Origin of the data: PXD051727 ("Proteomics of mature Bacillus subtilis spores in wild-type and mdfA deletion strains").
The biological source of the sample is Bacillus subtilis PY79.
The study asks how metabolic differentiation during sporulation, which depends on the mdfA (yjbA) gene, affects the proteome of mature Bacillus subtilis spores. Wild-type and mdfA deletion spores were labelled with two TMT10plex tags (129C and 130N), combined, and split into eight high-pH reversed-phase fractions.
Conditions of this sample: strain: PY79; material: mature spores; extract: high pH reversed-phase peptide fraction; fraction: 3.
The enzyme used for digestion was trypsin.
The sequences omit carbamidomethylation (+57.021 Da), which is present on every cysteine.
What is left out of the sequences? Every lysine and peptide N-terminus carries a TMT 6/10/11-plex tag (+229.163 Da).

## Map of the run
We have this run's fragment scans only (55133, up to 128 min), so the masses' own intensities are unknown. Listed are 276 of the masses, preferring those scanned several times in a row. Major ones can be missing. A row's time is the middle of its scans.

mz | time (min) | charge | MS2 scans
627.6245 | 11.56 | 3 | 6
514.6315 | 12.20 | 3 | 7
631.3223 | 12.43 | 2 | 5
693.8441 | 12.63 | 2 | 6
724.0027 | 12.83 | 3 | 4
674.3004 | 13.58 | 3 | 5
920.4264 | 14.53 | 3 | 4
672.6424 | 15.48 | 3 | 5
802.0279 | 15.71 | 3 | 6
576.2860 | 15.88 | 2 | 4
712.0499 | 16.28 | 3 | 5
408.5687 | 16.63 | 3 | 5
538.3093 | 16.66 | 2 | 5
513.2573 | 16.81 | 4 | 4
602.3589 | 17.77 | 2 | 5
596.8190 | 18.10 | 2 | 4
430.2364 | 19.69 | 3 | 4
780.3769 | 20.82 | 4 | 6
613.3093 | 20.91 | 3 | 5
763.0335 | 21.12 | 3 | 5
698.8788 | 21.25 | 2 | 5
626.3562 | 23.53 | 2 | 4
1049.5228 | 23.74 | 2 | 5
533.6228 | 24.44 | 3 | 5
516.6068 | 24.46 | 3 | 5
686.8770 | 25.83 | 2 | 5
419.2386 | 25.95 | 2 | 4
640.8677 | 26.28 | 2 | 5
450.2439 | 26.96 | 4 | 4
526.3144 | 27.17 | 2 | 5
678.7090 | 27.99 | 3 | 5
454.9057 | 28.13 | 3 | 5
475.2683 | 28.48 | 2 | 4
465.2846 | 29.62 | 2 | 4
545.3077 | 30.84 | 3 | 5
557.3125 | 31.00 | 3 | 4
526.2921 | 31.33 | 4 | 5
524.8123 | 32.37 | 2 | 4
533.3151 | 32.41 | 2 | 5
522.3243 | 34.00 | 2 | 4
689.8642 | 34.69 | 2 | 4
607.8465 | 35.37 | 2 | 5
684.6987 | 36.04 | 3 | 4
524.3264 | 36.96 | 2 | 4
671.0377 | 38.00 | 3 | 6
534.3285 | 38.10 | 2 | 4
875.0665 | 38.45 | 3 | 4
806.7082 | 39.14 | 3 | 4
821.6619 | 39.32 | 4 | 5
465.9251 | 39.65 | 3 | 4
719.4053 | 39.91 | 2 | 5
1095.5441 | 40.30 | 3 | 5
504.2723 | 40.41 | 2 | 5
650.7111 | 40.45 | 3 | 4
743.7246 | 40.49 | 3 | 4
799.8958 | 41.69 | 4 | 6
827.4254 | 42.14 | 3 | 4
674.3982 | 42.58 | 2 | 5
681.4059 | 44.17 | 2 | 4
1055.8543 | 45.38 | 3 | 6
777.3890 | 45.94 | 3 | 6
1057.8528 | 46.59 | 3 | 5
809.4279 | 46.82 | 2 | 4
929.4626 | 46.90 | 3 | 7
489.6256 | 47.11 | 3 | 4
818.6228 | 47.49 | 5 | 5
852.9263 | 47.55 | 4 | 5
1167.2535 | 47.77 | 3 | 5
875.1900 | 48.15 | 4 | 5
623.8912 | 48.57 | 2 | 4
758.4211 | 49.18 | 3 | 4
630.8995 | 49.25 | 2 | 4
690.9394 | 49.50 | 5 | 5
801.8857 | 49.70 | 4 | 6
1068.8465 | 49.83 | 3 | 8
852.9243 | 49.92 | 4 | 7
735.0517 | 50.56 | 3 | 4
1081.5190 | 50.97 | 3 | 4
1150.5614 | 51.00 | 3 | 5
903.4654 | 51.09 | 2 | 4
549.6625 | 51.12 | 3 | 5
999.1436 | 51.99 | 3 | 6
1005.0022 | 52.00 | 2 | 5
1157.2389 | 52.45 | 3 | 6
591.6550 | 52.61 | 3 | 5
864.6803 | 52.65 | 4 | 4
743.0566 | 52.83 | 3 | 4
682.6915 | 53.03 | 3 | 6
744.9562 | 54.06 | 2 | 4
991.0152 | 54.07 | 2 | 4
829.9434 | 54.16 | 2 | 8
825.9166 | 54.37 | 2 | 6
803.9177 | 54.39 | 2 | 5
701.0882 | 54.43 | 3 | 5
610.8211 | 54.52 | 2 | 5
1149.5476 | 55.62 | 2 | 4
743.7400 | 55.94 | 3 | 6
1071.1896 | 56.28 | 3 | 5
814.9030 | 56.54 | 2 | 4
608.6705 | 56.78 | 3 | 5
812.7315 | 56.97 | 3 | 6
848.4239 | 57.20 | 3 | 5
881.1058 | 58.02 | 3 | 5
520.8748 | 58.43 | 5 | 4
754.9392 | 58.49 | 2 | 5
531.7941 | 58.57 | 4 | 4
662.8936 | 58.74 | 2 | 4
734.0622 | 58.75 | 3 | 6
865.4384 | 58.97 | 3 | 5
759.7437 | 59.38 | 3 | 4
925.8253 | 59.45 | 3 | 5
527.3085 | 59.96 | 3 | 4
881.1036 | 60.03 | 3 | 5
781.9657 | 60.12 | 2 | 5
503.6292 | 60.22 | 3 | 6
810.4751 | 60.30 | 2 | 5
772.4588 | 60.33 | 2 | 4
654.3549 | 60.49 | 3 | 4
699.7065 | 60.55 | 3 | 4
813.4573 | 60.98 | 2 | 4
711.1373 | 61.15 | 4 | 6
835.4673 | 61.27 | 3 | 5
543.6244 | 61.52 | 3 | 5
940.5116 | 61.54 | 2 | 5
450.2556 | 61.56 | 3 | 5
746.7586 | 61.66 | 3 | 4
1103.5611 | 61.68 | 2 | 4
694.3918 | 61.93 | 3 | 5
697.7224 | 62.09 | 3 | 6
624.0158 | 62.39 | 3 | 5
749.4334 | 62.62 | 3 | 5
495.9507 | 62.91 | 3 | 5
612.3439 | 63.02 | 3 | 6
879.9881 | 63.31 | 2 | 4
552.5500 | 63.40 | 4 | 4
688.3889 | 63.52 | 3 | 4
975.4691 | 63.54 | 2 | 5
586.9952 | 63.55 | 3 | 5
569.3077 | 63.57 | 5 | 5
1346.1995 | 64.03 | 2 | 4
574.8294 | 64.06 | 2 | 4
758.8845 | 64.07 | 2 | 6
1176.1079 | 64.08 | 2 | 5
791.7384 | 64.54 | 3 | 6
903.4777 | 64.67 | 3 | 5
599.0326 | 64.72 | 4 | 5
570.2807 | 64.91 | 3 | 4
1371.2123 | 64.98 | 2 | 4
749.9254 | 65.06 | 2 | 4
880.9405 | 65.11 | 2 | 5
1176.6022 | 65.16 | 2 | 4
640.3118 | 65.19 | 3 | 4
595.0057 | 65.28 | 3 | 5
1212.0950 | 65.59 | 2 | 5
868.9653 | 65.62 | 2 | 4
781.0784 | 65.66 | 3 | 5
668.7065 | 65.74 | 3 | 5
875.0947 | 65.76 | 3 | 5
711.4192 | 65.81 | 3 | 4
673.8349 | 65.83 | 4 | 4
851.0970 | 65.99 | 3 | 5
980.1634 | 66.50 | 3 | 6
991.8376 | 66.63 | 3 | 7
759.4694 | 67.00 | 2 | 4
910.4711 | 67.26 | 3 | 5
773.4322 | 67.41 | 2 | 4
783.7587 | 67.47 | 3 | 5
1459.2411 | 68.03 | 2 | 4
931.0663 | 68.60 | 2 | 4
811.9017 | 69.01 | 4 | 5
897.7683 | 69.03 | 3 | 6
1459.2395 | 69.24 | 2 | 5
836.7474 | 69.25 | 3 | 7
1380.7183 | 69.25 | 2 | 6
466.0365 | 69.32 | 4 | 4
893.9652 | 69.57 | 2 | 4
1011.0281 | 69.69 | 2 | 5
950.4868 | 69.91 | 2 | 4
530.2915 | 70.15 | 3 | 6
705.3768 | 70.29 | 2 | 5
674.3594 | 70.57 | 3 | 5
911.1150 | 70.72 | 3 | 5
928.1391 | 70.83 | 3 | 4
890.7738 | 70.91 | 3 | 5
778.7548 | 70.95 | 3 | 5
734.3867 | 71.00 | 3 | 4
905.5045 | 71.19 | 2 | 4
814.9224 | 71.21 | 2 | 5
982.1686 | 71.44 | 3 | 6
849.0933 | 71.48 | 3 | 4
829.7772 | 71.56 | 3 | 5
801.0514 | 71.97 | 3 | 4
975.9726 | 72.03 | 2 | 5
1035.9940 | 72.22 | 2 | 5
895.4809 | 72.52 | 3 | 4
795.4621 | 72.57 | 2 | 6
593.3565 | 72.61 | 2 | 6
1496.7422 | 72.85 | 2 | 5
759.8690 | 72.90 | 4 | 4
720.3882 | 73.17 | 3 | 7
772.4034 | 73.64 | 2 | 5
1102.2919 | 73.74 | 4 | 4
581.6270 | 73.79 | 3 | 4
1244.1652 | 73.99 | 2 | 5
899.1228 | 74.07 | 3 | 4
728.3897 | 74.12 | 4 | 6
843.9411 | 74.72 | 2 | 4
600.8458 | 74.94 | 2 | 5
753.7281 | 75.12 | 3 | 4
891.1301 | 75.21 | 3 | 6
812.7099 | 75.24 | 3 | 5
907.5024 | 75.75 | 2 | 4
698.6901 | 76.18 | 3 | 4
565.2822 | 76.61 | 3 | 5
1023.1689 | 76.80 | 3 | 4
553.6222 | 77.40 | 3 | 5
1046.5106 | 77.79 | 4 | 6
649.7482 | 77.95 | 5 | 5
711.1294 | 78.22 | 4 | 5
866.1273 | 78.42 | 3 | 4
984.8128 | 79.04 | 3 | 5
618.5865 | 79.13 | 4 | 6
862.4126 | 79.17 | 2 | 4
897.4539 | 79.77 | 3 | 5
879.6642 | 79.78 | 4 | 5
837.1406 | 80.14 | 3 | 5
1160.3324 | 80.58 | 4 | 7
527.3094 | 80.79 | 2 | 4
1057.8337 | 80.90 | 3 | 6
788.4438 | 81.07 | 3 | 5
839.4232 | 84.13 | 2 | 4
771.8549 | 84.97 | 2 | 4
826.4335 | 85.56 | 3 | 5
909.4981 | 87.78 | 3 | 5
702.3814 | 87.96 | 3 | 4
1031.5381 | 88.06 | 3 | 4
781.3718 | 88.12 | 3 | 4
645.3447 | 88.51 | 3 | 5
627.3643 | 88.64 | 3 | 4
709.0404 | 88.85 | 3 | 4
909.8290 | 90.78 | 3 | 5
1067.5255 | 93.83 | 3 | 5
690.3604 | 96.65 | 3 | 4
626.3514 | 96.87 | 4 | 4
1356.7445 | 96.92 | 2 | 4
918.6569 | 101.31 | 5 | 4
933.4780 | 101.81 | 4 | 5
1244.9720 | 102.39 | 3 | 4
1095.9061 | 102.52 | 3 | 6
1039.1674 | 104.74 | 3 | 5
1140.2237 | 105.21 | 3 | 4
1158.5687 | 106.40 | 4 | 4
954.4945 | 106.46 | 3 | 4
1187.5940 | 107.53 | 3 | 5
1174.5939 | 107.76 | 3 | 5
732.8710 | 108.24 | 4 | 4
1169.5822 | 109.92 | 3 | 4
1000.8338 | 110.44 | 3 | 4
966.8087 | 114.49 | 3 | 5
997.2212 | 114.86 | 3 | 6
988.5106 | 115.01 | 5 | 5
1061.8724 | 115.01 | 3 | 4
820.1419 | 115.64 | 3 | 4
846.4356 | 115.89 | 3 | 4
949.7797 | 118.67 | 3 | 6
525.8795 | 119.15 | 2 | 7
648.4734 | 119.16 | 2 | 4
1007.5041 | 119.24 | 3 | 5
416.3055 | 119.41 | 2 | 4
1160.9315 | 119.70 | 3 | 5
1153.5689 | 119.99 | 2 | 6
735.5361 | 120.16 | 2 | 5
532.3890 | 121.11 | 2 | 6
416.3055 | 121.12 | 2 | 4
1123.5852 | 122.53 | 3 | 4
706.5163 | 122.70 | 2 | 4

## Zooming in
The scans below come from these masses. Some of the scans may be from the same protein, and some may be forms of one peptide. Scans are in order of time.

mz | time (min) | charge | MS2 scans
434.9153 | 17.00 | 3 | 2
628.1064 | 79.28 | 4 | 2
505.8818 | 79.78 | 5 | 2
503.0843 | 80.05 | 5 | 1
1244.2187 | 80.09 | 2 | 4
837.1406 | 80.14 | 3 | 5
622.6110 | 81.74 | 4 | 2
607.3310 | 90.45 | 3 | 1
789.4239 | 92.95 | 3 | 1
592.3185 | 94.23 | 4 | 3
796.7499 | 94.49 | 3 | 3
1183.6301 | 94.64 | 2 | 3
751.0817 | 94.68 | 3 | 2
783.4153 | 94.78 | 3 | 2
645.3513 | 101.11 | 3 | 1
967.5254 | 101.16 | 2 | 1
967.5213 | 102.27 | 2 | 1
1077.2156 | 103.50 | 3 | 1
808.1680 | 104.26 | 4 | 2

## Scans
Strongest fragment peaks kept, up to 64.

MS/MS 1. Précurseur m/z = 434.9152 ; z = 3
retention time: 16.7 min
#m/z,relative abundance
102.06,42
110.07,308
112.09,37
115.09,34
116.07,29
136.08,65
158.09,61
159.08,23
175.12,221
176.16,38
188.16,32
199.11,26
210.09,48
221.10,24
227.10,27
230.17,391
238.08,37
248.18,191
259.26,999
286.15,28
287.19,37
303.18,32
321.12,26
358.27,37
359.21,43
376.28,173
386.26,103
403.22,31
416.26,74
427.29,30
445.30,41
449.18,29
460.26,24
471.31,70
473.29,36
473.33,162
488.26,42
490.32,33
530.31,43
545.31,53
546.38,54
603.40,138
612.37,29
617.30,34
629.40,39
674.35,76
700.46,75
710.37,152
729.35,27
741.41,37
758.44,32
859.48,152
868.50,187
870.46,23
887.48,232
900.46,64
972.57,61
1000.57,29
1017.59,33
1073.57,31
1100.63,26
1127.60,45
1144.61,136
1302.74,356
Possible sequences:
- GVSREEIQR [99%]
Source protein: Elongation factor Tu (tuf, P33166)
Assignments: y1+ = 175.12 | y2+ = 303.18 | y3+ = 416.26 | y4+ = 545.31 | y5+ = 674.35 | b1+ = 287.19 | b2+ = 386.26 | b3+ = 473.29 | b4+ = 629.40 | b5+ = 758.44 | b6+ = 887.48 | b7+ = 1000.57 | y1-NH3+ = 158.09 | y2-NH3+ = 286.15 | y7-NH3+ = 900.46 | b4-NH3+ = 612.37 | b5-NH3+ = 741.41 | b6-NH3+ = 870.46 | a2+ = 358.27 | a3+ = 445.30 | a6+ = 859.48 | a7+ = 972.57 | p+ = 1302.74 | imm. E = 102.06 | imm. R-NH3 = 112.09 | whole tag = 230.17

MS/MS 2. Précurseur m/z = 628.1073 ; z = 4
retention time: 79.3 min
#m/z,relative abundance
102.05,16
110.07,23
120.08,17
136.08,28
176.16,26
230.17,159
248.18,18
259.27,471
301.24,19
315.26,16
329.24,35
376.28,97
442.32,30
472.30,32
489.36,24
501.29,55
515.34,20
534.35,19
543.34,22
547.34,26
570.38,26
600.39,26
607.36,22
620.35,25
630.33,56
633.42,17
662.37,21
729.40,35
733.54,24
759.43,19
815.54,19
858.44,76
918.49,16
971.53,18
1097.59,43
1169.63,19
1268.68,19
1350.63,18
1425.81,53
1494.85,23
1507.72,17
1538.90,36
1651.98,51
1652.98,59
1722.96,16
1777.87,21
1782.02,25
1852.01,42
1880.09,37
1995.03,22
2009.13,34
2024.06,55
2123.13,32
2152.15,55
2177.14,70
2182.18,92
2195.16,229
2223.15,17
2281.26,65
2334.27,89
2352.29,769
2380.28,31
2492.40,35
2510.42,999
Possible sequences:
- VGDEVEIIGLQEENKK, carrying a sodium ion in place of a proton (+21.982 Da) at an undetermined site [40%]
- something unlisted [60%]
Source protein: Elongation factor Tu (tuf, P33166), if the peptide is right
Assignments: y1+ = 376.28 | y2+ = 733.54 | y8+ = 1425.81 | y9+ = 1538.90 | y10+ = 1651.98 | y12+ = 1880.09 | y13+ = 2009.13 | b1+ = 329.24 | b3+ = 501.29 | b4+ = 630.33 | b5+ = 729.40 | b6+ = 858.44 | b7+ = 971.53 | a1+ = 301.24 | imm. E = 102.05 | whole tag = 230.17 | y10+ isotope = 1652.98

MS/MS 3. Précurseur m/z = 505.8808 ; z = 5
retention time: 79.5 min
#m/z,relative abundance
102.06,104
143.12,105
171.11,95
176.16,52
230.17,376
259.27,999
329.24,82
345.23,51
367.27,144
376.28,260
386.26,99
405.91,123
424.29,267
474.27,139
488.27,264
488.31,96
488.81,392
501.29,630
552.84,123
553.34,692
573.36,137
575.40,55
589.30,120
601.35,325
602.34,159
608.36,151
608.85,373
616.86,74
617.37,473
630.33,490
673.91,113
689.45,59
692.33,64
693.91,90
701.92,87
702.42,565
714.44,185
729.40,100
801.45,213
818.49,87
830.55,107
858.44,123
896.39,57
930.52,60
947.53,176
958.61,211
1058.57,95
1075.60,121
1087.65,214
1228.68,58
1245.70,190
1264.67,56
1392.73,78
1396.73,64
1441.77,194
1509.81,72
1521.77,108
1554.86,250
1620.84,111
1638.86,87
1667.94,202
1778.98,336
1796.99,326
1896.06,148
Possible sequences: unidentified

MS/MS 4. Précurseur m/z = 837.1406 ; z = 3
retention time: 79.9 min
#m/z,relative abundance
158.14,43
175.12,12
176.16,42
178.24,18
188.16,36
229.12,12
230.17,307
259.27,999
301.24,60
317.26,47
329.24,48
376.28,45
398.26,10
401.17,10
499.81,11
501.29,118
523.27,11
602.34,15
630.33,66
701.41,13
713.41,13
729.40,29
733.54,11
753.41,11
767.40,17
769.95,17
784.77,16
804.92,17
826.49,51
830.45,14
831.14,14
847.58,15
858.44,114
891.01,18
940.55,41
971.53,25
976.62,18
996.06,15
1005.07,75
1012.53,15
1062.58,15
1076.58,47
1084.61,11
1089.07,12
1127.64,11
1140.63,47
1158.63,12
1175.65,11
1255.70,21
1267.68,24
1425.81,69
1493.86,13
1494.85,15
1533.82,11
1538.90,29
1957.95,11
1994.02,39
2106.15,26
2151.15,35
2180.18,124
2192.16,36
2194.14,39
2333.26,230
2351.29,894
Possible sequences:
- VGDEVEIIGLQEENKK with a sodium ion in place of a proton (+21.982 Da) (unlocalised) [90%]
Source protein: Elongation factor Tu (tuf, P33166)
Assignments: y1+ = 376.28 | y2+ = 733.54 | y3+ = 847.58 | y4+ = 976.62 | y5+ = 1127.64 | y6+ = 1255.70 | y8+ = 1425.81 | y8++ = 713.41 | y9+ = 1538.90 | y9++ = 769.95 | y10++ = 826.49 | y11++ = 891.01 | y12++ = 940.55 | y13++ = 1005.07 | y14++ = 1062.58 | b1+ = 329.24 | b3+ = 501.29 | b4+ = 630.33 | b5+ = 729.40 | b6+ = 858.44 | b7+ = 971.53 | b8+ = 1084.61 | y13-H2O++ = 996.06 | y14-H2O+ = 2106.15 | a1+ = 301.24 | a4+ = 602.34 | a5+ = 701.41 | a6+ = 830.45 | p-H2O+++ = 831.14 | GDEV internal = 401.17 | whole tag = 230.17

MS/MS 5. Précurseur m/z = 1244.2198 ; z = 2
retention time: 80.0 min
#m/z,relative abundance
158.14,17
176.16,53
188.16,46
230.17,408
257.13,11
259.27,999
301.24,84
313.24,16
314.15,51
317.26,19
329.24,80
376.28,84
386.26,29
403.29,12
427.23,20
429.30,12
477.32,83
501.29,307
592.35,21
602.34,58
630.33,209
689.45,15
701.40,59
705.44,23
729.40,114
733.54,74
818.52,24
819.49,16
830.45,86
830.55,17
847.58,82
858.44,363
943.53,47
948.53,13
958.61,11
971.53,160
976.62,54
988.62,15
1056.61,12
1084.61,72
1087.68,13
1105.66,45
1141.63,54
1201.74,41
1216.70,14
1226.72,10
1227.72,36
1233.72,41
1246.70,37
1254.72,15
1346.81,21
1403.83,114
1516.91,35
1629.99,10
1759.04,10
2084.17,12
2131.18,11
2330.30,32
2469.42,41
Relative to scan 4, this peptide measures about 21.97 Da lighter. Shared peaks include that scan's b5+, b6+, b7+, b8+, y1+, y2+, y3+ and y4+. Moved by the same mass: that scan's y5+ to 1105.66, y6+ to 1233.72, y8+ to 1403.83, y9+ to 1516.91.
Possible sequences:
- VGDEVEIIGLQEENKK [99%]
Source protein: Elongation factor Tu (tuf, P33166)
Assignments: y1+ = 376.28 | y2+ = 733.54 | y3+ = 847.58 | y4+ = 976.62 | y5+ = 1105.66 | y6+ = 1233.72 | y7+ = 1346.81 | y8+ = 1403.83 | y9+ = 1516.91 | y10+ = 1629.99 | y11+ = 1759.04 | b1+ = 329.24 | b2+ = 386.26 | b3+ = 501.29 | b4+ = 630.33 | b5+ = 729.40 | b6+ = 858.44 | b7+ = 971.53 | b8+ = 1084.61 | b9+ = 1141.63 | b10+ = 1254.72 | y3-NH3+ = 830.55 | y4-H2O+ = 958.61 | y6-NH3+ = 1216.70 | y14-H2O+ = 2084.17 | a1+ = 301.24 | a4+ = 602.34 | a5+ = 701.40 | a6+ = 830.45 | a7+ = 943.53 | a8+ = 1056.61 | a10+ = 1226.72 | whole tag = 230.17

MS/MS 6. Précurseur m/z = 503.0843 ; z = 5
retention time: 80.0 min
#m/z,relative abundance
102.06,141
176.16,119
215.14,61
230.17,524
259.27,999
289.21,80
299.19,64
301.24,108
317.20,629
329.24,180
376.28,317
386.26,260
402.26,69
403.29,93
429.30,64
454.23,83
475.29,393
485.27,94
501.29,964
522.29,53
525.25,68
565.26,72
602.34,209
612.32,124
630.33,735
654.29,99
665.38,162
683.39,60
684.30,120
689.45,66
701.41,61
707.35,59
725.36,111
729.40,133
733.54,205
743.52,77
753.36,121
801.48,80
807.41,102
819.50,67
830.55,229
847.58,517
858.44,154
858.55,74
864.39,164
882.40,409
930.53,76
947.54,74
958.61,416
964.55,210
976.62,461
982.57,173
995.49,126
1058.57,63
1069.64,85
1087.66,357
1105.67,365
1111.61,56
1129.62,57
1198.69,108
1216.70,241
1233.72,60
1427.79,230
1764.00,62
Against scan 5, this peptide measures about 23.96 Da heavier. The peaks in common include that scan's b4+, b5+, y1+, y2+, y3+, y4+, y5+ and y6+. Moved by the same mass: that scan's b6+ to 882.40, b7+ to 995.49.
Possible sequences:
- VGDEVEIIGLQEENKK, carrying an aluminium ion in place of three protons (+23.958 Da) at an undetermined site [90%]
Source protein: Elongation factor Tu (tuf, P33166)
Assignments: y1+ = 376.28 | y2+ = 733.54 | y3+ = 847.58 | y4+ = 976.62 | y5+ = 1105.67 | y6+ = 1233.72 | b1+ = 329.24 | b2+ = 386.26 | b3+ = 501.29 | b4+ = 630.33 | b5+ = 729.40 | b6+ = 882.40 | b7+ = 995.49 | y3-NH3+ = 830.55 | y4-H2O+ = 958.61 | y5-H2O+ = 1087.66 | y6-NH3+ = 1216.70 | b4-H2O+ = 612.32 | b6-H2O+ = 864.39 | a1+ = 301.24 | a4+ = 602.34 | a5+ = 701.41 | imm. E = 102.06 | whole tag = 230.17

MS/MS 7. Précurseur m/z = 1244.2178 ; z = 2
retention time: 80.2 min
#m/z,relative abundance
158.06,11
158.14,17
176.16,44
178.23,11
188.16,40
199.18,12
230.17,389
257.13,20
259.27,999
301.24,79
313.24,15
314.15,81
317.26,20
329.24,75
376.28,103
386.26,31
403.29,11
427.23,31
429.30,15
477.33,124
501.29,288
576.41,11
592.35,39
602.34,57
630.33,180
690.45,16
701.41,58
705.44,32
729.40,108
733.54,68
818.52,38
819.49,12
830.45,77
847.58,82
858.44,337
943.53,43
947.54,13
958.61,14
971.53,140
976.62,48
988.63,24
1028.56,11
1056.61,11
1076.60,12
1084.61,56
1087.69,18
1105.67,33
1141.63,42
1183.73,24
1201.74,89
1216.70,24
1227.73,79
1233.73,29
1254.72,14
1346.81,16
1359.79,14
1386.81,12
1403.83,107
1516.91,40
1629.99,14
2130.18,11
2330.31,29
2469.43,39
Same precursor as scan 5 and at about the same time. Recurring here: that scan's y3+, y4+, y5+, y6+, y7+, y8+, y9+ and y10+.
Possible sequences:
- VGDEVEIIGLQEENKK [99%]
Source protein: Elongation factor Tu (tuf, P33166)
Assignments: y1+ = 376.28 | y2+ = 733.54 | y3+ = 847.58 | y4+ = 976.62 | y5+ = 1105.67 | y6+ = 1233.73 | y7+ = 1346.81 | y8+ = 1403.83 | y9+ = 1516.91 | y10+ = 1629.99 | b1+ = 329.24 | b2+ = 386.26 | b3+ = 501.29 | b4+ = 630.33 | b5+ = 729.40 | b6+ = 858.44 | b7+ = 971.53 | b8+ = 1084.61 | b9+ = 1141.63 | b10+ = 1254.72 | y4-H2O+ = 958.61 | y6-NH3+ = 1216.70 | y8-NH3+ = 1386.81 | a1+ = 301.24 | a4+ = 602.34 | a5+ = 701.41 | a6+ = 830.45 | a7+ = 943.53 | a8+ = 1056.61 | whole tag = 230.17

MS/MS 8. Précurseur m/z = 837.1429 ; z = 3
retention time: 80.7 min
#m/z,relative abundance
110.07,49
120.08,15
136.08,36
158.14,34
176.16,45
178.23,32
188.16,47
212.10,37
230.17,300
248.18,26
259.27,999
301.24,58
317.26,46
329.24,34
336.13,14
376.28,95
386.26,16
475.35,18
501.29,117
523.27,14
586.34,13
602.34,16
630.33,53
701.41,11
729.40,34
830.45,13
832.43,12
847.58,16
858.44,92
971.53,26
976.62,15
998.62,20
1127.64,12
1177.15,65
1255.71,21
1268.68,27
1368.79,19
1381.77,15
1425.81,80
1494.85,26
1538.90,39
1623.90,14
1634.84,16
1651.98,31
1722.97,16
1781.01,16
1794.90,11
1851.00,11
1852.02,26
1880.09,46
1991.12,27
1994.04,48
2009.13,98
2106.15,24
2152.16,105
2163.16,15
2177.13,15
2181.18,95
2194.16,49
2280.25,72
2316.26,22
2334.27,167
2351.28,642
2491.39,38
The same precursor as scan 4. A modification may sit on another residue here, which would move the fragments between the two sites. The peaks in common include scan 4's b6+, b7+, y1+, y3+, y5+, y6+, y8+ and y9+.
Possible sequences:
- VGDEVEIIGLQEENKK with a sodium ion in place of a proton (+21.982 Da); the site is not settled [90%]
Source protein: Elongation factor Tu (tuf, P33166)
Assignments: y1+ = 376.28 | y3+ = 847.58 | y5+ = 1127.64 | y6+ = 1255.71 | y7+ = 1368.79 | y8+ = 1425.81 | y9+ = 1538.90 | y10+ = 1651.98 | y11+ = 1781.01 | y12+ = 1880.09 | y13+ = 2009.13 | y15+ = 2181.18 | b1+ = 329.24 | b2+ = 386.26 | b3+ = 501.29 | b4+ = 630.33 | b5+ = 729.40 | b6+ = 858.44 | b7+ = 971.53 | y13-H2O+ = 1991.12 | y14-H2O+ = 2106.15 | a1+ = 301.24 | a4+ = 602.34 | a5+ = 701.41 | a6+ = 830.45 | whole tag = 230.17

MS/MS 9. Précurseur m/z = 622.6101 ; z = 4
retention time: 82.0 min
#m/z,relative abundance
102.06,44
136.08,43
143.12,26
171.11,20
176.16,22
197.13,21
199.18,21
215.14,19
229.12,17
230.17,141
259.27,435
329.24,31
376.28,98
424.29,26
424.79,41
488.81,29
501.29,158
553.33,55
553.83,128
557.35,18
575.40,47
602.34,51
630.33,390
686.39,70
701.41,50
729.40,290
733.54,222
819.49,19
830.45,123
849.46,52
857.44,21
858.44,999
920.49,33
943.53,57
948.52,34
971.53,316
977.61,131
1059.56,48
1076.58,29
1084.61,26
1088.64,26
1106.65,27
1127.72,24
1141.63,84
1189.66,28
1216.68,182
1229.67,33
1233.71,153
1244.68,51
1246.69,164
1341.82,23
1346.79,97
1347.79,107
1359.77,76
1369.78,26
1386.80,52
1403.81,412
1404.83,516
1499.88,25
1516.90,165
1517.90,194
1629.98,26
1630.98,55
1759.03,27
The same neutral mass as scan 7, at another charge, but 2 min later. Recurring here: scan 7's b4+, b5+, b6+, b7+, b8+, b9+, y1+ and y2+.
Possible sequences:
- VGDEVEIIGLQEENKK [99%]
Source protein: Elongation factor Tu (tuf, P33166)
Assignments: y1+ = 376.28 | y2+ = 733.54 | y3++ = 424.29 | y4++ = 488.81 | y5++ = 553.33 | y11+ = 1759.03 | b1+ = 329.24 | b3+ = 501.29 | b4+ = 630.33 | b5+ = 729.40 | b6+ = 858.44 | b7+ = 971.53 | b8+ = 1084.61 | b9+ = 1141.63 | y5-NH3+ = 1088.64 | y8-NH3+ = 1386.80 | y9-NH3+ = 1499.88 | a4+ = 602.34 | a5+ = 701.41 | a6+ = 830.45 | a7+ = 943.53 | IG-CO internal = 143.12 | IG internal = 171.11 | EV internal = 229.12 | imm. E = 102.06 | whole tag = 230.17

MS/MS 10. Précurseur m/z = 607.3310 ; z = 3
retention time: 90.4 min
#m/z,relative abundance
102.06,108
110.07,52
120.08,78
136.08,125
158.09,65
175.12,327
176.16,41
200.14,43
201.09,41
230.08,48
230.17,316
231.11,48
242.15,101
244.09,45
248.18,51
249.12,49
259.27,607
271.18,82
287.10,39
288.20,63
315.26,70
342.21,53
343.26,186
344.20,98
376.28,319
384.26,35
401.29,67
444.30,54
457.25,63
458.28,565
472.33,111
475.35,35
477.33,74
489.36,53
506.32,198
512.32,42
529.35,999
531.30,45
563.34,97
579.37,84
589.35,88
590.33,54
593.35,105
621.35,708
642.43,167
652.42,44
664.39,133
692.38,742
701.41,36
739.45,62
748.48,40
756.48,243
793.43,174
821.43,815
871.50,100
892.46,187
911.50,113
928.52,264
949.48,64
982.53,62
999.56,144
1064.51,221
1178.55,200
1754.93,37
Possible sequences:
- LDYAEAGDNIGALLR [99%]
Source protein: Elongation factor Tu (tuf, P33166)
Assignments: y1+ = 175.12 | y2+ = 288.20 | y3+ = 401.29 | y4+ = 472.33 | y5+ = 529.35 | y6+ = 642.43 | y7+ = 756.48 | y8+ = 871.50 | y9+ = 928.52 | y10+ = 999.56 | b1+ = 343.26 | b2+ = 458.28 | b3+ = 621.35 | b4+ = 692.38 | b5+ = 821.43 | b6+ = 892.46 | b7+ = 949.48 | b8+ = 1064.51 | b9+ = 1178.55 | y1-NH3+ = 158.09 | y2-NH3+ = 271.18 | y3-NH3+ = 384.26 | y5-NH3+ = 512.32 | y7-NH3+ = 739.45 | y9-NH3+ = 911.50 | y10-NH3+ = 982.53 | a1+ = 315.26 | a3+ = 593.35 | a4+ = 664.39 | a5+ = 793.43 | AE internal = 201.09 | DN internal = 230.08 | IGA internal = 242.15 | AGD internal = 244.09 | GDN internal = 287.10 | imm. E = 102.06 | imm. Y = 136.08 | whole tag = 230.17

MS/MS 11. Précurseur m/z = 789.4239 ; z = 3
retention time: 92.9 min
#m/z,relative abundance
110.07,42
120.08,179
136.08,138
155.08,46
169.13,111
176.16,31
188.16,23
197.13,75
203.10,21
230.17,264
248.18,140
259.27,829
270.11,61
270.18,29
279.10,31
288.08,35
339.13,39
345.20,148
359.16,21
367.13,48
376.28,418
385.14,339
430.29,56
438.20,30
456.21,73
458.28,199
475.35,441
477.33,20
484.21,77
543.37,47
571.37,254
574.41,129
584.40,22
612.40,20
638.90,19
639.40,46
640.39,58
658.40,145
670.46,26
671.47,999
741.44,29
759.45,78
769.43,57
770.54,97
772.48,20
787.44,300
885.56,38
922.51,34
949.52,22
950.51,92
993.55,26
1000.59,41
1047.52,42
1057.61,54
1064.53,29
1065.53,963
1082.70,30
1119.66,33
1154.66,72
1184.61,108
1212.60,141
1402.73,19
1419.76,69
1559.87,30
Possible sequences:
- DLLSEYDFPGDDVPVVK [99%]
Source protein: Elongation factor Tu (tuf, P33166)
Assignments: y1+ = 376.28 | y2+ = 475.35 | y3+ = 574.41 | y4+ = 671.47 | y5+ = 770.54 | y6+ = 885.56 | y7+ = 1000.59 | y8+ = 1057.61 | y9+ = 1154.66 | b1+ = 345.20 | b2+ = 458.28 | b3+ = 571.37 | b4+ = 658.40 | b5+ = 787.44 | b6+ = 950.51 | b7+ = 1065.53 | b8+ = 1212.60 | b4-H2O+ = 640.39 | b5-H2O+ = 769.43 | b7-H2O+ = 1047.52 | a2+ = 430.29 | a3+ = 543.37 | a5+ = 759.45 | a6+ = 922.51 | a8+ = 1184.61 | PG internal = 155.08 | VP-CO internal = 169.13 | VP internal = 197.13 | PGD internal = 270.11 | YD internal = 279.10 | GDD internal = 288.08 | PGDD internal = 385.14 | PGDDV internal = 484.21 | imm. F = 120.08 | imm. Y = 136.08 | whole tag = 230.17

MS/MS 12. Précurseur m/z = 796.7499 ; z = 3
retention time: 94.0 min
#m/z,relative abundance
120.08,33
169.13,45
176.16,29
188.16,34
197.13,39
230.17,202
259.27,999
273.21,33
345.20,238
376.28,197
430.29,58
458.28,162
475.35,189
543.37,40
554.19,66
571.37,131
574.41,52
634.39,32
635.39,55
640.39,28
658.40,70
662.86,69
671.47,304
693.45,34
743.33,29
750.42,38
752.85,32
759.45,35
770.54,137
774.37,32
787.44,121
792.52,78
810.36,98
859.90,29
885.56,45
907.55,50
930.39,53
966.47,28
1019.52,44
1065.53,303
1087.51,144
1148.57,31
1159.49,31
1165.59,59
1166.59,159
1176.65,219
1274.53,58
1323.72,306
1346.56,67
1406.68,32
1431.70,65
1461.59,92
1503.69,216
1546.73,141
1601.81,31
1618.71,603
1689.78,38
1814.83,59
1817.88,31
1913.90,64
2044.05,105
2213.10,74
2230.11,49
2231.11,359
Relative to scan 11, this peptide measures about 21.98 Da heavier. Shared peaks include that scan's b5+, b7+, y1+, y2+, y3+, y4+, y5+ and y6+. Moved by the same mass: scan 11's y9+ to 1176.65.
Possible sequences:
- DLLSEYDFPGDDVPVVK with a sodium ion in place of a proton (+21.982 Da); the site is not settled [90%]
Source protein: Elongation factor Tu (tuf, P33166)
Assignments: y1+ = 376.28 | y2+ = 475.35 | y3+ = 574.41 | y4+ = 671.47 | y5+ = 770.54 | y6+ = 885.56 | y9+ = 1176.65 | y10+ = 1323.72 | y12+ = 1601.81 | y14+ = 1817.88 | y16+ = 2044.05 | b1+ = 345.20 | b2+ = 458.28 | b3+ = 571.37 | b4+ = 658.40 | b5+ = 787.44 | b7+ = 1065.53 | b11+ = 1503.69 | b12+ = 1618.71 | b14+ = 1814.83 | b15+ = 1913.90 | b4-H2O+ = 640.39 | a2+ = 430.29 | a3+ = 543.37 | a5+ = 759.45 | VP-CO internal = 169.13 | VP internal = 197.13 | imm. F = 120.08 | whole tag = 230.17

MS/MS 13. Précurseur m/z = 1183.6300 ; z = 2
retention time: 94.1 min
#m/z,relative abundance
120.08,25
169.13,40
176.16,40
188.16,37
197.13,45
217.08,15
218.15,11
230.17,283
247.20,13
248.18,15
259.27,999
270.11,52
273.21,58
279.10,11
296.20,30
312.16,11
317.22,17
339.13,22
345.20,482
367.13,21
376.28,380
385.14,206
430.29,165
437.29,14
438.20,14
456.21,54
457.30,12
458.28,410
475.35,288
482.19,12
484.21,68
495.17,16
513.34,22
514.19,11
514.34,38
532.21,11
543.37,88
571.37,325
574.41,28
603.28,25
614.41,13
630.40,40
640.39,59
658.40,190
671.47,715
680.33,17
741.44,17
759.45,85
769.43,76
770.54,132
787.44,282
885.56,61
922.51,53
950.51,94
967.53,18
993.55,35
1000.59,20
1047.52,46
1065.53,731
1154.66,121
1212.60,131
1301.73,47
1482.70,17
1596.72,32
The same neutral mass as scan 11, at another charge. Recurring here: that scan's y1+, y2+, y3+, y4+, y5+, y6+, y7+ and y9+.
Possible sequences:
- DLLSEYDFPGDDVPVVK [99%]
Source protein: Elongation factor Tu (tuf, P33166)
Assignments: y1+ = 376.28 | y2+ = 475.35 | y3+ = 574.41 | y4+ = 671.47 | y5+ = 770.54 | y6+ = 885.56 | y7+ = 1000.59 | y9+ = 1154.66 | y10+ = 1301.73 | b1+ = 345.20 | b2+ = 458.28 | b3+ = 571.37 | b4+ = 658.40 | b5+ = 787.44 | b6+ = 950.51 | b7+ = 1065.53 | b8+ = 1212.60 | b12+ = 1596.72 | b4-H2O+ = 640.39 | b5-H2O+ = 769.43 | b7-H2O+ = 1047.52 | a2+ = 430.29 | a3+ = 543.37 | a4+ = 630.40 | a5+ = 759.45 | a6+ = 922.51 | VP-CO internal = 169.13 | VP internal = 197.13 | SE internal = 217.08 | PGD internal = 270.11 | YD internal = 279.10 | VPV internal = 296.20 | DVP internal = 312.16 | PGDD internal = 385.14 | PGDDV internal = 484.21 | SEYD internal = 495.17 | imm. F = 120.08 | whole tag = 230.17

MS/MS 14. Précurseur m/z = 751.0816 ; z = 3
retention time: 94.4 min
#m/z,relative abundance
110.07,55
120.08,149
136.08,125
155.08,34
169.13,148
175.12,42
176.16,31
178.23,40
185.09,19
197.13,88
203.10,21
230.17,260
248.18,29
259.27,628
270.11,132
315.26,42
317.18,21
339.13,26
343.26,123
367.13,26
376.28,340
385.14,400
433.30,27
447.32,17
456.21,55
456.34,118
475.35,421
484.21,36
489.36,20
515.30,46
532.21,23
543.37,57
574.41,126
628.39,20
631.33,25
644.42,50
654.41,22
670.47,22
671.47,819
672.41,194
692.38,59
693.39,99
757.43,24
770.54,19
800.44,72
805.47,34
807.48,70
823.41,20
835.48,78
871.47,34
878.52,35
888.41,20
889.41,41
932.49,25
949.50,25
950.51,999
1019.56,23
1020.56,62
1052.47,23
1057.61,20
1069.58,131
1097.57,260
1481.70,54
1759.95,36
Relative to scan 13, the neutral mass is about 115.02 Da lighter. The peaks in common include that scan's y1+, y2+, y3+, y4+ and y5+. Shifted by that mass: that scan's b2+ to 343.26 (b1+ here), b3+ to 456.34 (b2+ here), b4+ to 543.37 (b3+ here), b5+ to 672.41 (b4+ here), b6+ to 835.48 (b5+ here).
Possible sequences:
- LLSEYDFPGDDVPVVK [99%]
Source protein: Elongation factor Tu (tuf, P33166)
Assignments: y1+ = 376.28 | y2+ = 475.35 | y3+ = 574.41 | y4+ = 671.47 | y5+ = 770.54 | y8+ = 1057.61 | b1+ = 343.26 | b2+ = 456.34 | b3+ = 543.37 | b4+ = 672.41 | b5+ = 835.48 | b6+ = 950.51 | b7+ = 1097.57 | b11+ = 1481.70 | b4-H2O+ = 654.41 | b6-H2O+ = 932.49 | a1+ = 315.26 | a4+ = 644.42 | a5+ = 807.48 | a7+ = 1069.58 | PG internal = 155.08 | VP-CO internal = 169.13 | VP internal = 197.13 | PGD internal = 270.11 | PGDD internal = 385.14 | PGDDV internal = 484.21 | imm. F = 120.08 | imm. Y = 136.08 | whole tag = 230.17

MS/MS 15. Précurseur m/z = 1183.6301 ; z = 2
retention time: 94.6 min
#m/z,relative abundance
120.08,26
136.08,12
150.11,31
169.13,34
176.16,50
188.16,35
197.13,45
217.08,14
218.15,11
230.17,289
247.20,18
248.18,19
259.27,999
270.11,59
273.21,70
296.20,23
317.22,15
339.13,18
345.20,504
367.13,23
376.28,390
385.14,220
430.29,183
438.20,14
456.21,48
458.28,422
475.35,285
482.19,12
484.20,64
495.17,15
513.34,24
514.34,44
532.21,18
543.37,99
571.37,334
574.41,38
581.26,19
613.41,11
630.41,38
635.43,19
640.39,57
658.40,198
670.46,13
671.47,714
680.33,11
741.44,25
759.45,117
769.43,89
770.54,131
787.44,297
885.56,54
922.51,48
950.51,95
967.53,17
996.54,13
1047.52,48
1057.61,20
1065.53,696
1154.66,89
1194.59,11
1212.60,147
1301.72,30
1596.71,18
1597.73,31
Same precursor as scan 13. The peaks in common include scan 13's y1+, y2+, y3+, y4+, y5+, y6+, y9+ and y10+.
Possible sequences:
- DLLSEYDFPGDDVPVVK [99%]
Source protein: Elongation factor Tu (tuf, P33166)
Assignments: y1+ = 376.28 | y2+ = 475.35 | y3+ = 574.41 | y4+ = 671.47 | y5+ = 770.54 | y6+ = 885.56 | y8+ = 1057.61 | y9+ = 1154.66 | y10+ = 1301.72 | b1+ = 345.20 | b2+ = 458.28 | b3+ = 571.37 | b4+ = 658.40 | b5+ = 787.44 | b6+ = 950.51 | b7+ = 1065.53 | b8+ = 1212.60 | b4-H2O+ = 640.39 | b5-H2O+ = 769.43 | b7-H2O+ = 1047.52 | b8-H2O+ = 1194.59 | a2+ = 430.29 | a3+ = 543.37 | a4+ = 630.41 | a5+ = 759.45 | a6+ = 922.51 | VP-CO internal = 169.13 | VP internal = 197.13 | SE internal = 217.08 | PGD internal = 270.11 | VPV internal = 296.20 | PGDD internal = 385.14 | PGDDV internal = 484.20 | SEYD internal = 495.17 | PGDDVP internal = 581.26 | imm. F = 120.08 | imm. Y = 136.08 | whole tag = 230.17

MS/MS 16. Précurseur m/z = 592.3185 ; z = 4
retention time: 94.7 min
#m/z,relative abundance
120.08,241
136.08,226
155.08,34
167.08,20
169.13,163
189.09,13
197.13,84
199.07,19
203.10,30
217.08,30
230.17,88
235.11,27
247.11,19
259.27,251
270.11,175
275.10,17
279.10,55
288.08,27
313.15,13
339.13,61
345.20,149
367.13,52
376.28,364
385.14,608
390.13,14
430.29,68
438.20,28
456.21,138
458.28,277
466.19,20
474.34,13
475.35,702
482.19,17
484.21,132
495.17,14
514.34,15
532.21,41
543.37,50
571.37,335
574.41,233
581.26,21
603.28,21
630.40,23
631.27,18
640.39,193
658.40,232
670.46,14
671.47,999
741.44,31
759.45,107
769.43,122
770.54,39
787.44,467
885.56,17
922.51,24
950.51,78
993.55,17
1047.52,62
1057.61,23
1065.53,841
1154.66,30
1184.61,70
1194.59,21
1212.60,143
The same neutral mass as scan 13, at another charge. The peaks in common include scan 13's b8+, y1+, y2+, y3+, y4+, y5+, y6+ and y9+.
Possible sequences:
- DLLSEYDFPGDDVPVVK [99%]
Source protein: Elongation factor Tu (tuf, P33166)
Assignments: y1+ = 376.28 | y2+ = 475.35 | y3+ = 574.41 | y4+ = 671.47 | y5+ = 770.54 | y6+ = 885.56 | y8+ = 1057.61 | y9+ = 1154.66 | b1+ = 345.20 | b2+ = 458.28 | b3+ = 571.37 | b4+ = 658.40 | b5+ = 787.44 | b6+ = 950.51 | b7+ = 1065.53 | b8+ = 1212.60 | b4-H2O+ = 640.39 | b5-H2O+ = 769.43 | b7-H2O+ = 1047.52 | b8-H2O+ = 1194.59 | a2+ = 430.29 | a3+ = 543.37 | a4+ = 630.40 | a5+ = 759.45 | a6+ = 922.51 | a8+ = 1184.61 | PG internal = 155.08 | VP-CO internal = 169.13 | SE-CO internal = 189.09 | VP internal = 197.13 | SE-H2O internal = 199.07 | SE internal = 217.08 | PGD internal = 270.11 | YD internal = 279.10 | GDD internal = 288.08 | PGDD internal = 385.14 | PGDDV internal = 484.21 | SEYD internal = 495.17 | PGDDVP internal = 581.26 | imm. F = 120.08 | imm. Y = 136.08 | whole tag = 230.17

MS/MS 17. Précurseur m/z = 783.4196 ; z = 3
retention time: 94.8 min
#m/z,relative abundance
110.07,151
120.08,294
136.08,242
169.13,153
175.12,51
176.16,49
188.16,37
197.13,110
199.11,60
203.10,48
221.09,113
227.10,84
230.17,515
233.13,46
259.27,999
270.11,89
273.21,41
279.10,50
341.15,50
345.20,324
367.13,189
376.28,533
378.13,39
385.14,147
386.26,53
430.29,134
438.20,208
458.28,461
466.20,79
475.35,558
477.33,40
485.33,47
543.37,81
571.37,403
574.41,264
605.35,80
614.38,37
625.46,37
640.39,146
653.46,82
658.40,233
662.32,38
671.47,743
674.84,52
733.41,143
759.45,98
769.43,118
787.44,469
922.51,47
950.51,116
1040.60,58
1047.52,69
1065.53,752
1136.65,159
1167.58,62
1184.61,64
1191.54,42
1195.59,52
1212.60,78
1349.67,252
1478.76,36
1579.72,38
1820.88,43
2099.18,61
Possible sequences:
- DLLSEYDFPGDD[Dehydrated]VPVVK [40%]
- DLLSEYDFPGD[Dehydrated]DVPVVK [40%]
- something unlisted [20%]
The site of the modification is ambiguous.
Source protein: Elongation factor Tu (tuf, P33166), if the peptide is right
Assignments for the leading candidate: y1+ = 376.28 | y2+ = 475.35 | y3+ = 574.41 | y4+ = 671.47 | y9+ = 1136.65 | b1+ = 345.20 | b2+ = 458.28 | b3+ = 571.37 | b4+ = 658.40 | b5+ = 787.44 | b6+ = 950.51 | b7+ = 1065.53 | b8+ = 1212.60 | y4-H2O+ = 653.46 | b4-H2O+ = 640.39 | b5-H2O+ = 769.43 | b7-H2O+ = 1047.52 | a2+ = 430.29 | a3+ = 543.37 | a5+ = 759.45 | a6+ = 922.51 | a8+ = 1184.61 | VP-CO internal = 169.13 | VP internal = 197.13 | PGD internal = 270.11 | YD internal = 279.10 | PGDD[Dehydrated] internal = 367.13 | PGDD[Dehydrated]V internal = 466.20 | imm. F = 120.08 | imm. Y = 136.08 | whole tag = 230.17

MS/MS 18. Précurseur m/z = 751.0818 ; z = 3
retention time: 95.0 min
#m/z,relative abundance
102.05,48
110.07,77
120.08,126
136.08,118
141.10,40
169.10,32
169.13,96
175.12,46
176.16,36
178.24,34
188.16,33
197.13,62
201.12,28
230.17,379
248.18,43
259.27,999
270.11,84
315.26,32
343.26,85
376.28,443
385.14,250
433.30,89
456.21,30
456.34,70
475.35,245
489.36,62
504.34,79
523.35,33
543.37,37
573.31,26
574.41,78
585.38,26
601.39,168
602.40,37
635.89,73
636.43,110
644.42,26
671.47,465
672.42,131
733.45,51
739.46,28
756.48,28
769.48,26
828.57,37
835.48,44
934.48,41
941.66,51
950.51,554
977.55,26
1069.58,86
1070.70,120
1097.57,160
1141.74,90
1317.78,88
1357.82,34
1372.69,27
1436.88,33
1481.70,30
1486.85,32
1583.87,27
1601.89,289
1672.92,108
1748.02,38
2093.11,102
Same precursor as scan 14. The peaks in common include that scan's b5+, b6+, b7+, b11+, y1+, y2+, y3+ and y4+.
Possible sequences:
- LLSEYDFPGDDVPVVK [99%]
Source protein: Elongation factor Tu (tuf, P33166)
Assignments: y1+ = 376.28 | y2+ = 475.35 | y3+ = 574.41 | y4+ = 671.47 | b1+ = 343.26 | b2+ = 456.34 | b3+ = 543.37 | b4+ = 672.42 | b5+ = 835.48 | b6+ = 950.51 | b7+ = 1097.57 | b11+ = 1481.70 | a1+ = 315.26 | a4+ = 644.42 | a7+ = 1069.58 | PGD internal = 270.11 | PGDD internal = 385.14 | imm. E = 102.05 | imm. F = 120.08 | imm. Y = 136.08 | whole tag = 230.17

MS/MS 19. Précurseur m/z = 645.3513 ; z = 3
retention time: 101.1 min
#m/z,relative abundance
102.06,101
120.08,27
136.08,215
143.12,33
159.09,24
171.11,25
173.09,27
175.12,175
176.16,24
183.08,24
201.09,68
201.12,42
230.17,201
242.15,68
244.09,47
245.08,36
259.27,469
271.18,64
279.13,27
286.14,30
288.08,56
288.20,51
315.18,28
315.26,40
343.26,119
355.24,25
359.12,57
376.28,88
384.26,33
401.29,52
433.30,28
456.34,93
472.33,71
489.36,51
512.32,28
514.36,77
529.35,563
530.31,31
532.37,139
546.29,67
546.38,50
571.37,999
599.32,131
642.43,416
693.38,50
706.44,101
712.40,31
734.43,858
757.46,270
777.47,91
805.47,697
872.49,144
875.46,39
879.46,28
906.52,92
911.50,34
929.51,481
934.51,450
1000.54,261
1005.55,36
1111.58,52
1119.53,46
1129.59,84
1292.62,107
Relative to scan 10, the neutral mass is about 114.06 Da heavier. Shared peaks include scan 10's b1+, y1+, y2+, y3+, y4+, y5+ and y6+. Moved by the same mass: scan 10's b9+ to 1292.62 (b10+ here).
Possible sequences:
- LLDYAEAGDN[Deamidated]IGALLR [99%]
Source protein: Elongation factor Tu (tuf, P33166)
Assignments: y1+ = 175.12 | y2+ = 288.20 | y3+ = 401.29 | y4+ = 472.33 | y5+ = 529.35 | y6+ = 642.43 | y7+ = 757.46 | y8+ = 872.49 | y9+ = 929.51 | y10+ = 1000.54 | y11+ = 1129.59 | b1+ = 343.26 | b2+ = 456.34 | b3+ = 571.37 | b4+ = 734.43 | b5+ = 805.47 | b6+ = 934.51 | b7+ = 1005.55 | b10+ = 1292.62 | y2-NH3+ = 271.18 | y3-NH3+ = 384.26 | y5-NH3+ = 512.32 | y9-H2O+ = 911.50 | y11-H2O+ = 1111.58 | a1+ = 315.26 | a4+ = 706.44 | a5+ = 777.47 | a6+ = 906.52 | IG-CO internal = 143.12 | IG internal = 171.11 | AE-CO internal = 173.09 | AE-H2O internal = 183.08 | AE internal = 201.09 | IGA internal = 242.15 | AGD internal = 244.09 | N[Deamidated]IG internal = 286.14 | GDN[Deamidated] internal = 288.08 | IGAL internal = 355.24 | AGDN[Deamidated] internal = 359.12 | imm. E = 102.06 | imm. Y = 136.08 | whole tag = 230.17

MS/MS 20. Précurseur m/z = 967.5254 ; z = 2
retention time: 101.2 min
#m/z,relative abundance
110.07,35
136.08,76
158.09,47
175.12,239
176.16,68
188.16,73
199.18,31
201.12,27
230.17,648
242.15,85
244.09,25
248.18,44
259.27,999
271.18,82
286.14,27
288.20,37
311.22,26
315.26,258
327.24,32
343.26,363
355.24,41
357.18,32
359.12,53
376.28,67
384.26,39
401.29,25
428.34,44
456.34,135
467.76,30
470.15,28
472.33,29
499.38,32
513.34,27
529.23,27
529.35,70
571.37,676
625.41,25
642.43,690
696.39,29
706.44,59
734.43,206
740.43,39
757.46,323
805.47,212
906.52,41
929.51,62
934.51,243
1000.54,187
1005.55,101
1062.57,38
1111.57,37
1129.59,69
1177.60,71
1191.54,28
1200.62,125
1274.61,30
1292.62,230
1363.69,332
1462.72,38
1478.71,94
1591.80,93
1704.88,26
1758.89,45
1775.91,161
The same neutral mass as scan 19, in a different charge state and at about the same time. The peaks in common include scan 19's y3+, y4+, y5+, y6+, y7+, y9+, y10+ and y11+.
Possible sequences:
- LLDYAEAGDN[Deamidated]IGALLR [99%]
Source protein: Elongation factor Tu (tuf, P33166)
Assignments: y1+ = 175.12 | y2+ = 288.20 | y3+ = 401.29 | y4+ = 472.33 | y5+ = 529.35 | y6+ = 642.43 | y7+ = 757.46 | y9+ = 929.51 | y10+ = 1000.54 | y11+ = 1129.59 | y12+ = 1200.62 | y13+ = 1363.69 | y14+ = 1478.71 | y15+ = 1591.80 | b1+ = 343.26 | b2+ = 456.34 | b3+ = 571.37 | b4+ = 734.43 | b5+ = 805.47 | b6+ = 934.51 | b7+ = 1005.55 | b8+ = 1062.57 | b9+ = 1177.60 | b10+ = 1292.62 | b12+ = 1462.72 | y1-NH3+ = 158.09 | y2-NH3+ = 271.18 | y3-NH3+ = 384.26 | y6-NH3+ = 625.41 | y7-NH3+ = 740.43 | y11-H2O+ = 1111.57 | b10-H2O+ = 1274.61 | a1+ = 315.26 | a2+ = 428.34 | a4+ = 706.44 | a6+ = 906.52 | IGA internal = 242.15 | AGD internal = 244.09 | N[Deamidated]IG internal = 286.14 | IGAL internal = 355.24 | N[Deamidated]IGA internal = 357.18 | AGDN[Deamidated] internal = 359.12 | imm. Y = 136.08 | whole tag = 230.17

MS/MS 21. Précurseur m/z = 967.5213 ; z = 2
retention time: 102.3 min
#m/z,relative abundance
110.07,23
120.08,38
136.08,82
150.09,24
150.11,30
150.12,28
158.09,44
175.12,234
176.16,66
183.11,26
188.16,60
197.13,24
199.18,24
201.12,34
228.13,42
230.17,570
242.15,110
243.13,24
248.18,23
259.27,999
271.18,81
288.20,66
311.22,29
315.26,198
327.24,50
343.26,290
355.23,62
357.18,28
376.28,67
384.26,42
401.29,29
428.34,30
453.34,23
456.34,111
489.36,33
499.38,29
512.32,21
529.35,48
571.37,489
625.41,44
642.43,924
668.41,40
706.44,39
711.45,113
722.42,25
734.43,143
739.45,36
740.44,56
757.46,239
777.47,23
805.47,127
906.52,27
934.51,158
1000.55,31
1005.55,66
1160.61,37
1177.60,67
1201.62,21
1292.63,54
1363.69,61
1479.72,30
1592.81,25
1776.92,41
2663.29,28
Same neutral mass as scan 19, in a different charge state. Shared peaks include that scan's b10+, y1+, y2+, y3+, y5+, y6+, y7+ and y10+.
Possible sequences:
- LLDYAEAGDN[Deamidated]IGALLR [99%]
Source protein: Elongation factor Tu (tuf, P33166)
Assignments: y1+ = 175.12 | y2+ = 288.20 | y3+ = 401.29 | y5+ = 529.35 | y6+ = 642.43 | y7+ = 757.46 | y10+ = 1000.55 | y13+ = 1363.69 | b1+ = 343.26 | b2+ = 456.34 | b3+ = 571.37 | b4+ = 734.43 | b5+ = 805.47 | b6+ = 934.51 | b7+ = 1005.55 | b9+ = 1177.60 | b10+ = 1292.63 | y1-NH3+ = 158.09 | y2-NH3+ = 271.18 | y3-NH3+ = 384.26 | y5-NH3+ = 512.32 | y6-NH3+ = 625.41 | y7-NH3+ = 740.44 | a1+ = 315.26 | a2+ = 428.34 | a4+ = 706.44 | a5+ = 777.47 | a6+ = 906.52 | IGA internal = 242.15 | IGAL internal = 355.23 | N[Deamidated]IGA internal = 357.18 | imm. Y = 136.08 | whole tag = 230.17

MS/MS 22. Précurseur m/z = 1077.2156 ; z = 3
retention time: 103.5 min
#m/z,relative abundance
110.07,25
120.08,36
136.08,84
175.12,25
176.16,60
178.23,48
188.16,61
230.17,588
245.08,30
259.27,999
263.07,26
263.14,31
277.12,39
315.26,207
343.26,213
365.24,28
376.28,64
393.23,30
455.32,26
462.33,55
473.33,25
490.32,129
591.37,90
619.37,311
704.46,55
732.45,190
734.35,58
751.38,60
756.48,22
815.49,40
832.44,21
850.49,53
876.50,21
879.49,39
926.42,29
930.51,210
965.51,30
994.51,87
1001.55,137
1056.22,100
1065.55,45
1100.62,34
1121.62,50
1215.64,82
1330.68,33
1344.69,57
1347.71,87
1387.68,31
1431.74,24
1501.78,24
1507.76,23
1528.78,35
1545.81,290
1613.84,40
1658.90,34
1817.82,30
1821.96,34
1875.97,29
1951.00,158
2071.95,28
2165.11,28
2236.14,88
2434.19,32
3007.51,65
Possible sequences:
- IFELM[Oxidation]DAVDEYIPTPERDTEKPF [99%]
Source protein: Elongation factor Tu (tuf, P33166)
Assignments: y2+ = 263.14 | y5+ = 850.49 | y6+ = 965.51 | y7+ = 1121.62 | y9+ = 1347.71 | y11+ = 1545.81 | y12+ = 1658.90 | y13+ = 1821.96 | y14+ = 1951.00 | y16+ = 2165.11 | y17+ = 2236.14 | b1+ = 343.26 | b2+ = 490.32 | b3+ = 619.37 | b4+ = 732.45 | b5+ = 879.49 | b6+ = 994.51 | b7+ = 1065.55 | y9-NH3+ = 1330.68 | y10-NH3+ = 1431.74 | y11-NH3+ = 1528.78 | y19-CH4SO+ = 2434.19 | b5-CH4SO+ = 815.49 | b6-CH4SO+ = 930.51 | b7-CH4SO+ = 1001.55 | b8-CH4SO+ = 1100.62 | b9-CH4SO+ = 1215.64 | b10-CH4SO+ = 1344.69 | b11-CH4SO+ = 1507.76 | a1+ = 315.26 | a2+ = 462.33 | a3+ = 591.37 | a4+ = 704.46 | DE internal = 245.08 | M[Oxidation]D internal = 263.07 | FE internal = 277.12 | KP internal = 455.32 | imm. F = 120.08 | imm. Y = 136.08 | whole tag = 230.17

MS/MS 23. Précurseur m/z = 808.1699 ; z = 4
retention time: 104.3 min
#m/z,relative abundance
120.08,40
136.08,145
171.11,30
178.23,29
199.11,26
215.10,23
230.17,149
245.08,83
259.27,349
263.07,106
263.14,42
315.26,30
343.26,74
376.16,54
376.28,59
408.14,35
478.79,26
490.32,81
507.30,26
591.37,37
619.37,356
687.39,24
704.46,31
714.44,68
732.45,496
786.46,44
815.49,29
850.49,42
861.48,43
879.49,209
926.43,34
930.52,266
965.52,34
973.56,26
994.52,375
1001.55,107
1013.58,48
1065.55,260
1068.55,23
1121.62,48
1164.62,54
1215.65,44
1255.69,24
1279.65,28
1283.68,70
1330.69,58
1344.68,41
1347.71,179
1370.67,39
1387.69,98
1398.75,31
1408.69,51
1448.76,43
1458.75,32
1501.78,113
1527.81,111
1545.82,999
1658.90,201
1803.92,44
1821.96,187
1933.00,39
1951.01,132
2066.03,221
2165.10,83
Same neutral mass as scan 22, in a different charge state. Recurring here: scan 22's y6+, y7+, y9+, y11+, y12+, y13+, y14+ and y16+.
Possible sequences:
- IFELM[Oxidation]DAVDEYIPTPERDTEKPF [99%]
Source protein: Elongation factor Tu (tuf, P33166)
Assignments: y2+ = 263.14 | y5+ = 850.49 | y6+ = 965.52 | y7+ = 1121.62 | y9+ = 1347.71 | y10+ = 1448.76 | y11+ = 1545.82 | y12+ = 1658.90 | y13+ = 1821.96 | y14+ = 1951.01 | y15+ = 2066.03 | y16+ = 2165.10 | y21++ = 1370.67 | b1+ = 343.26 | b2+ = 490.32 | b3+ = 619.37 | b4+ = 732.45 | b5+ = 879.49 | b6+ = 994.52 | b7+ = 1065.55 | b8+ = 1164.62 | b9+ = 1279.65 | b10+ = 1408.69 | y9-NH3+ = 1330.69 | y11-H2O+ = 1527.81 | y14-H2O+ = 1933.00 | b4-H2O+ = 714.44 | b5-CH4SO+ = 815.49 | b5-H2O+ = 861.48 | b6-CH4SO+ = 930.52 | b7-CH4SO+ = 1001.55 | b9-CH4SO+ = 1215.65 | a1+ = 315.26 | a3+ = 591.37 | a4+ = 704.46 | AV internal = 171.11 | PT internal = 199.11 | VD internal = 215.10 | DE internal = 245.08 | M[Oxidation]D internal = 263.07 | LM[Oxidation]D internal = 376.16 | DEY internal = 408.14 | imm. F = 120.08 | imm. Y = 136.08 | whole tag = 230.17

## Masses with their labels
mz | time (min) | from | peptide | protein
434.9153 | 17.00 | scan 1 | GVSREEIQR | tuf
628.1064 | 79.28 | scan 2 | VGDEVEIIGLQEENKK plus a sodium ion in place of a proton (+21.982 Da), site not determined (only a guess) | tuf, if the peptide is right
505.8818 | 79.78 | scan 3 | unknown | -
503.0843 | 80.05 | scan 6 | VGDEVEIIGLQEENKK with an aluminium ion in place of three protons (+23.958 Da) (unlocalised) | tuf
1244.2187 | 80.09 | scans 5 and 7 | VGDEVEIIGLQEENKK | tuf
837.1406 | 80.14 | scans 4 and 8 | VGDEVEIIGLQEENKK with a sodium ion in place of a proton (+21.982 Da) (unlocalised) | tuf
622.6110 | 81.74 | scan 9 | VGDEVEIIGLQEENKK | tuf
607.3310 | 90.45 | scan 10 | LDYAEAGDNIGALLR | tuf
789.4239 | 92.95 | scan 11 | DLLSEYDFPGDDVPVVK | tuf
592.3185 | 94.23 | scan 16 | DLLSEYDFPGDDVPVVK | tuf
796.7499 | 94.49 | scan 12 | DLLSEYDFPGDDVPVVK with a sodium ion in place of a proton (+21.982 Da) (unlocalised) | tuf
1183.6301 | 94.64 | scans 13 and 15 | DLLSEYDFPGDDVPVVK | tuf
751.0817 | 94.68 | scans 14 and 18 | LLSEYDFPGDDVPVVK | tuf
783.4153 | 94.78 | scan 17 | DLLSEYDFPGDD[Dehydrated]VPVVK (only a guess) | tuf, if the peptide is right
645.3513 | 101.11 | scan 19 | LLDYAEAGDN[Deamidated]IGALLR | tuf
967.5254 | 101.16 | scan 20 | LLDYAEAGDN[Deamidated]IGALLR | tuf
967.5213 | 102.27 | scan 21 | LLDYAEAGDN[Deamidated]IGALLR | tuf
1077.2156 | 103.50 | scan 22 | IFELM[Oxidation]DAVDEYIPTPERDTEKPF | tuf
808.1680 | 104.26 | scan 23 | IFELM[Oxidation]DAVDEYIPTPERDTEKPF | tuf

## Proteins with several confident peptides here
- Scans 1, 4, 5, 6, 7, 8, 9, 10, 11, 12, 13, 14, 15, 16, 18, 19, 20, 21, 22 and 23: 7 peptides of Elongation factor Tu (tuf, P33166). These scans cover residues 157-173, 190-212, 240-255 and 267-291 of its 396 residues. Scans 2 and 17 may belong here too.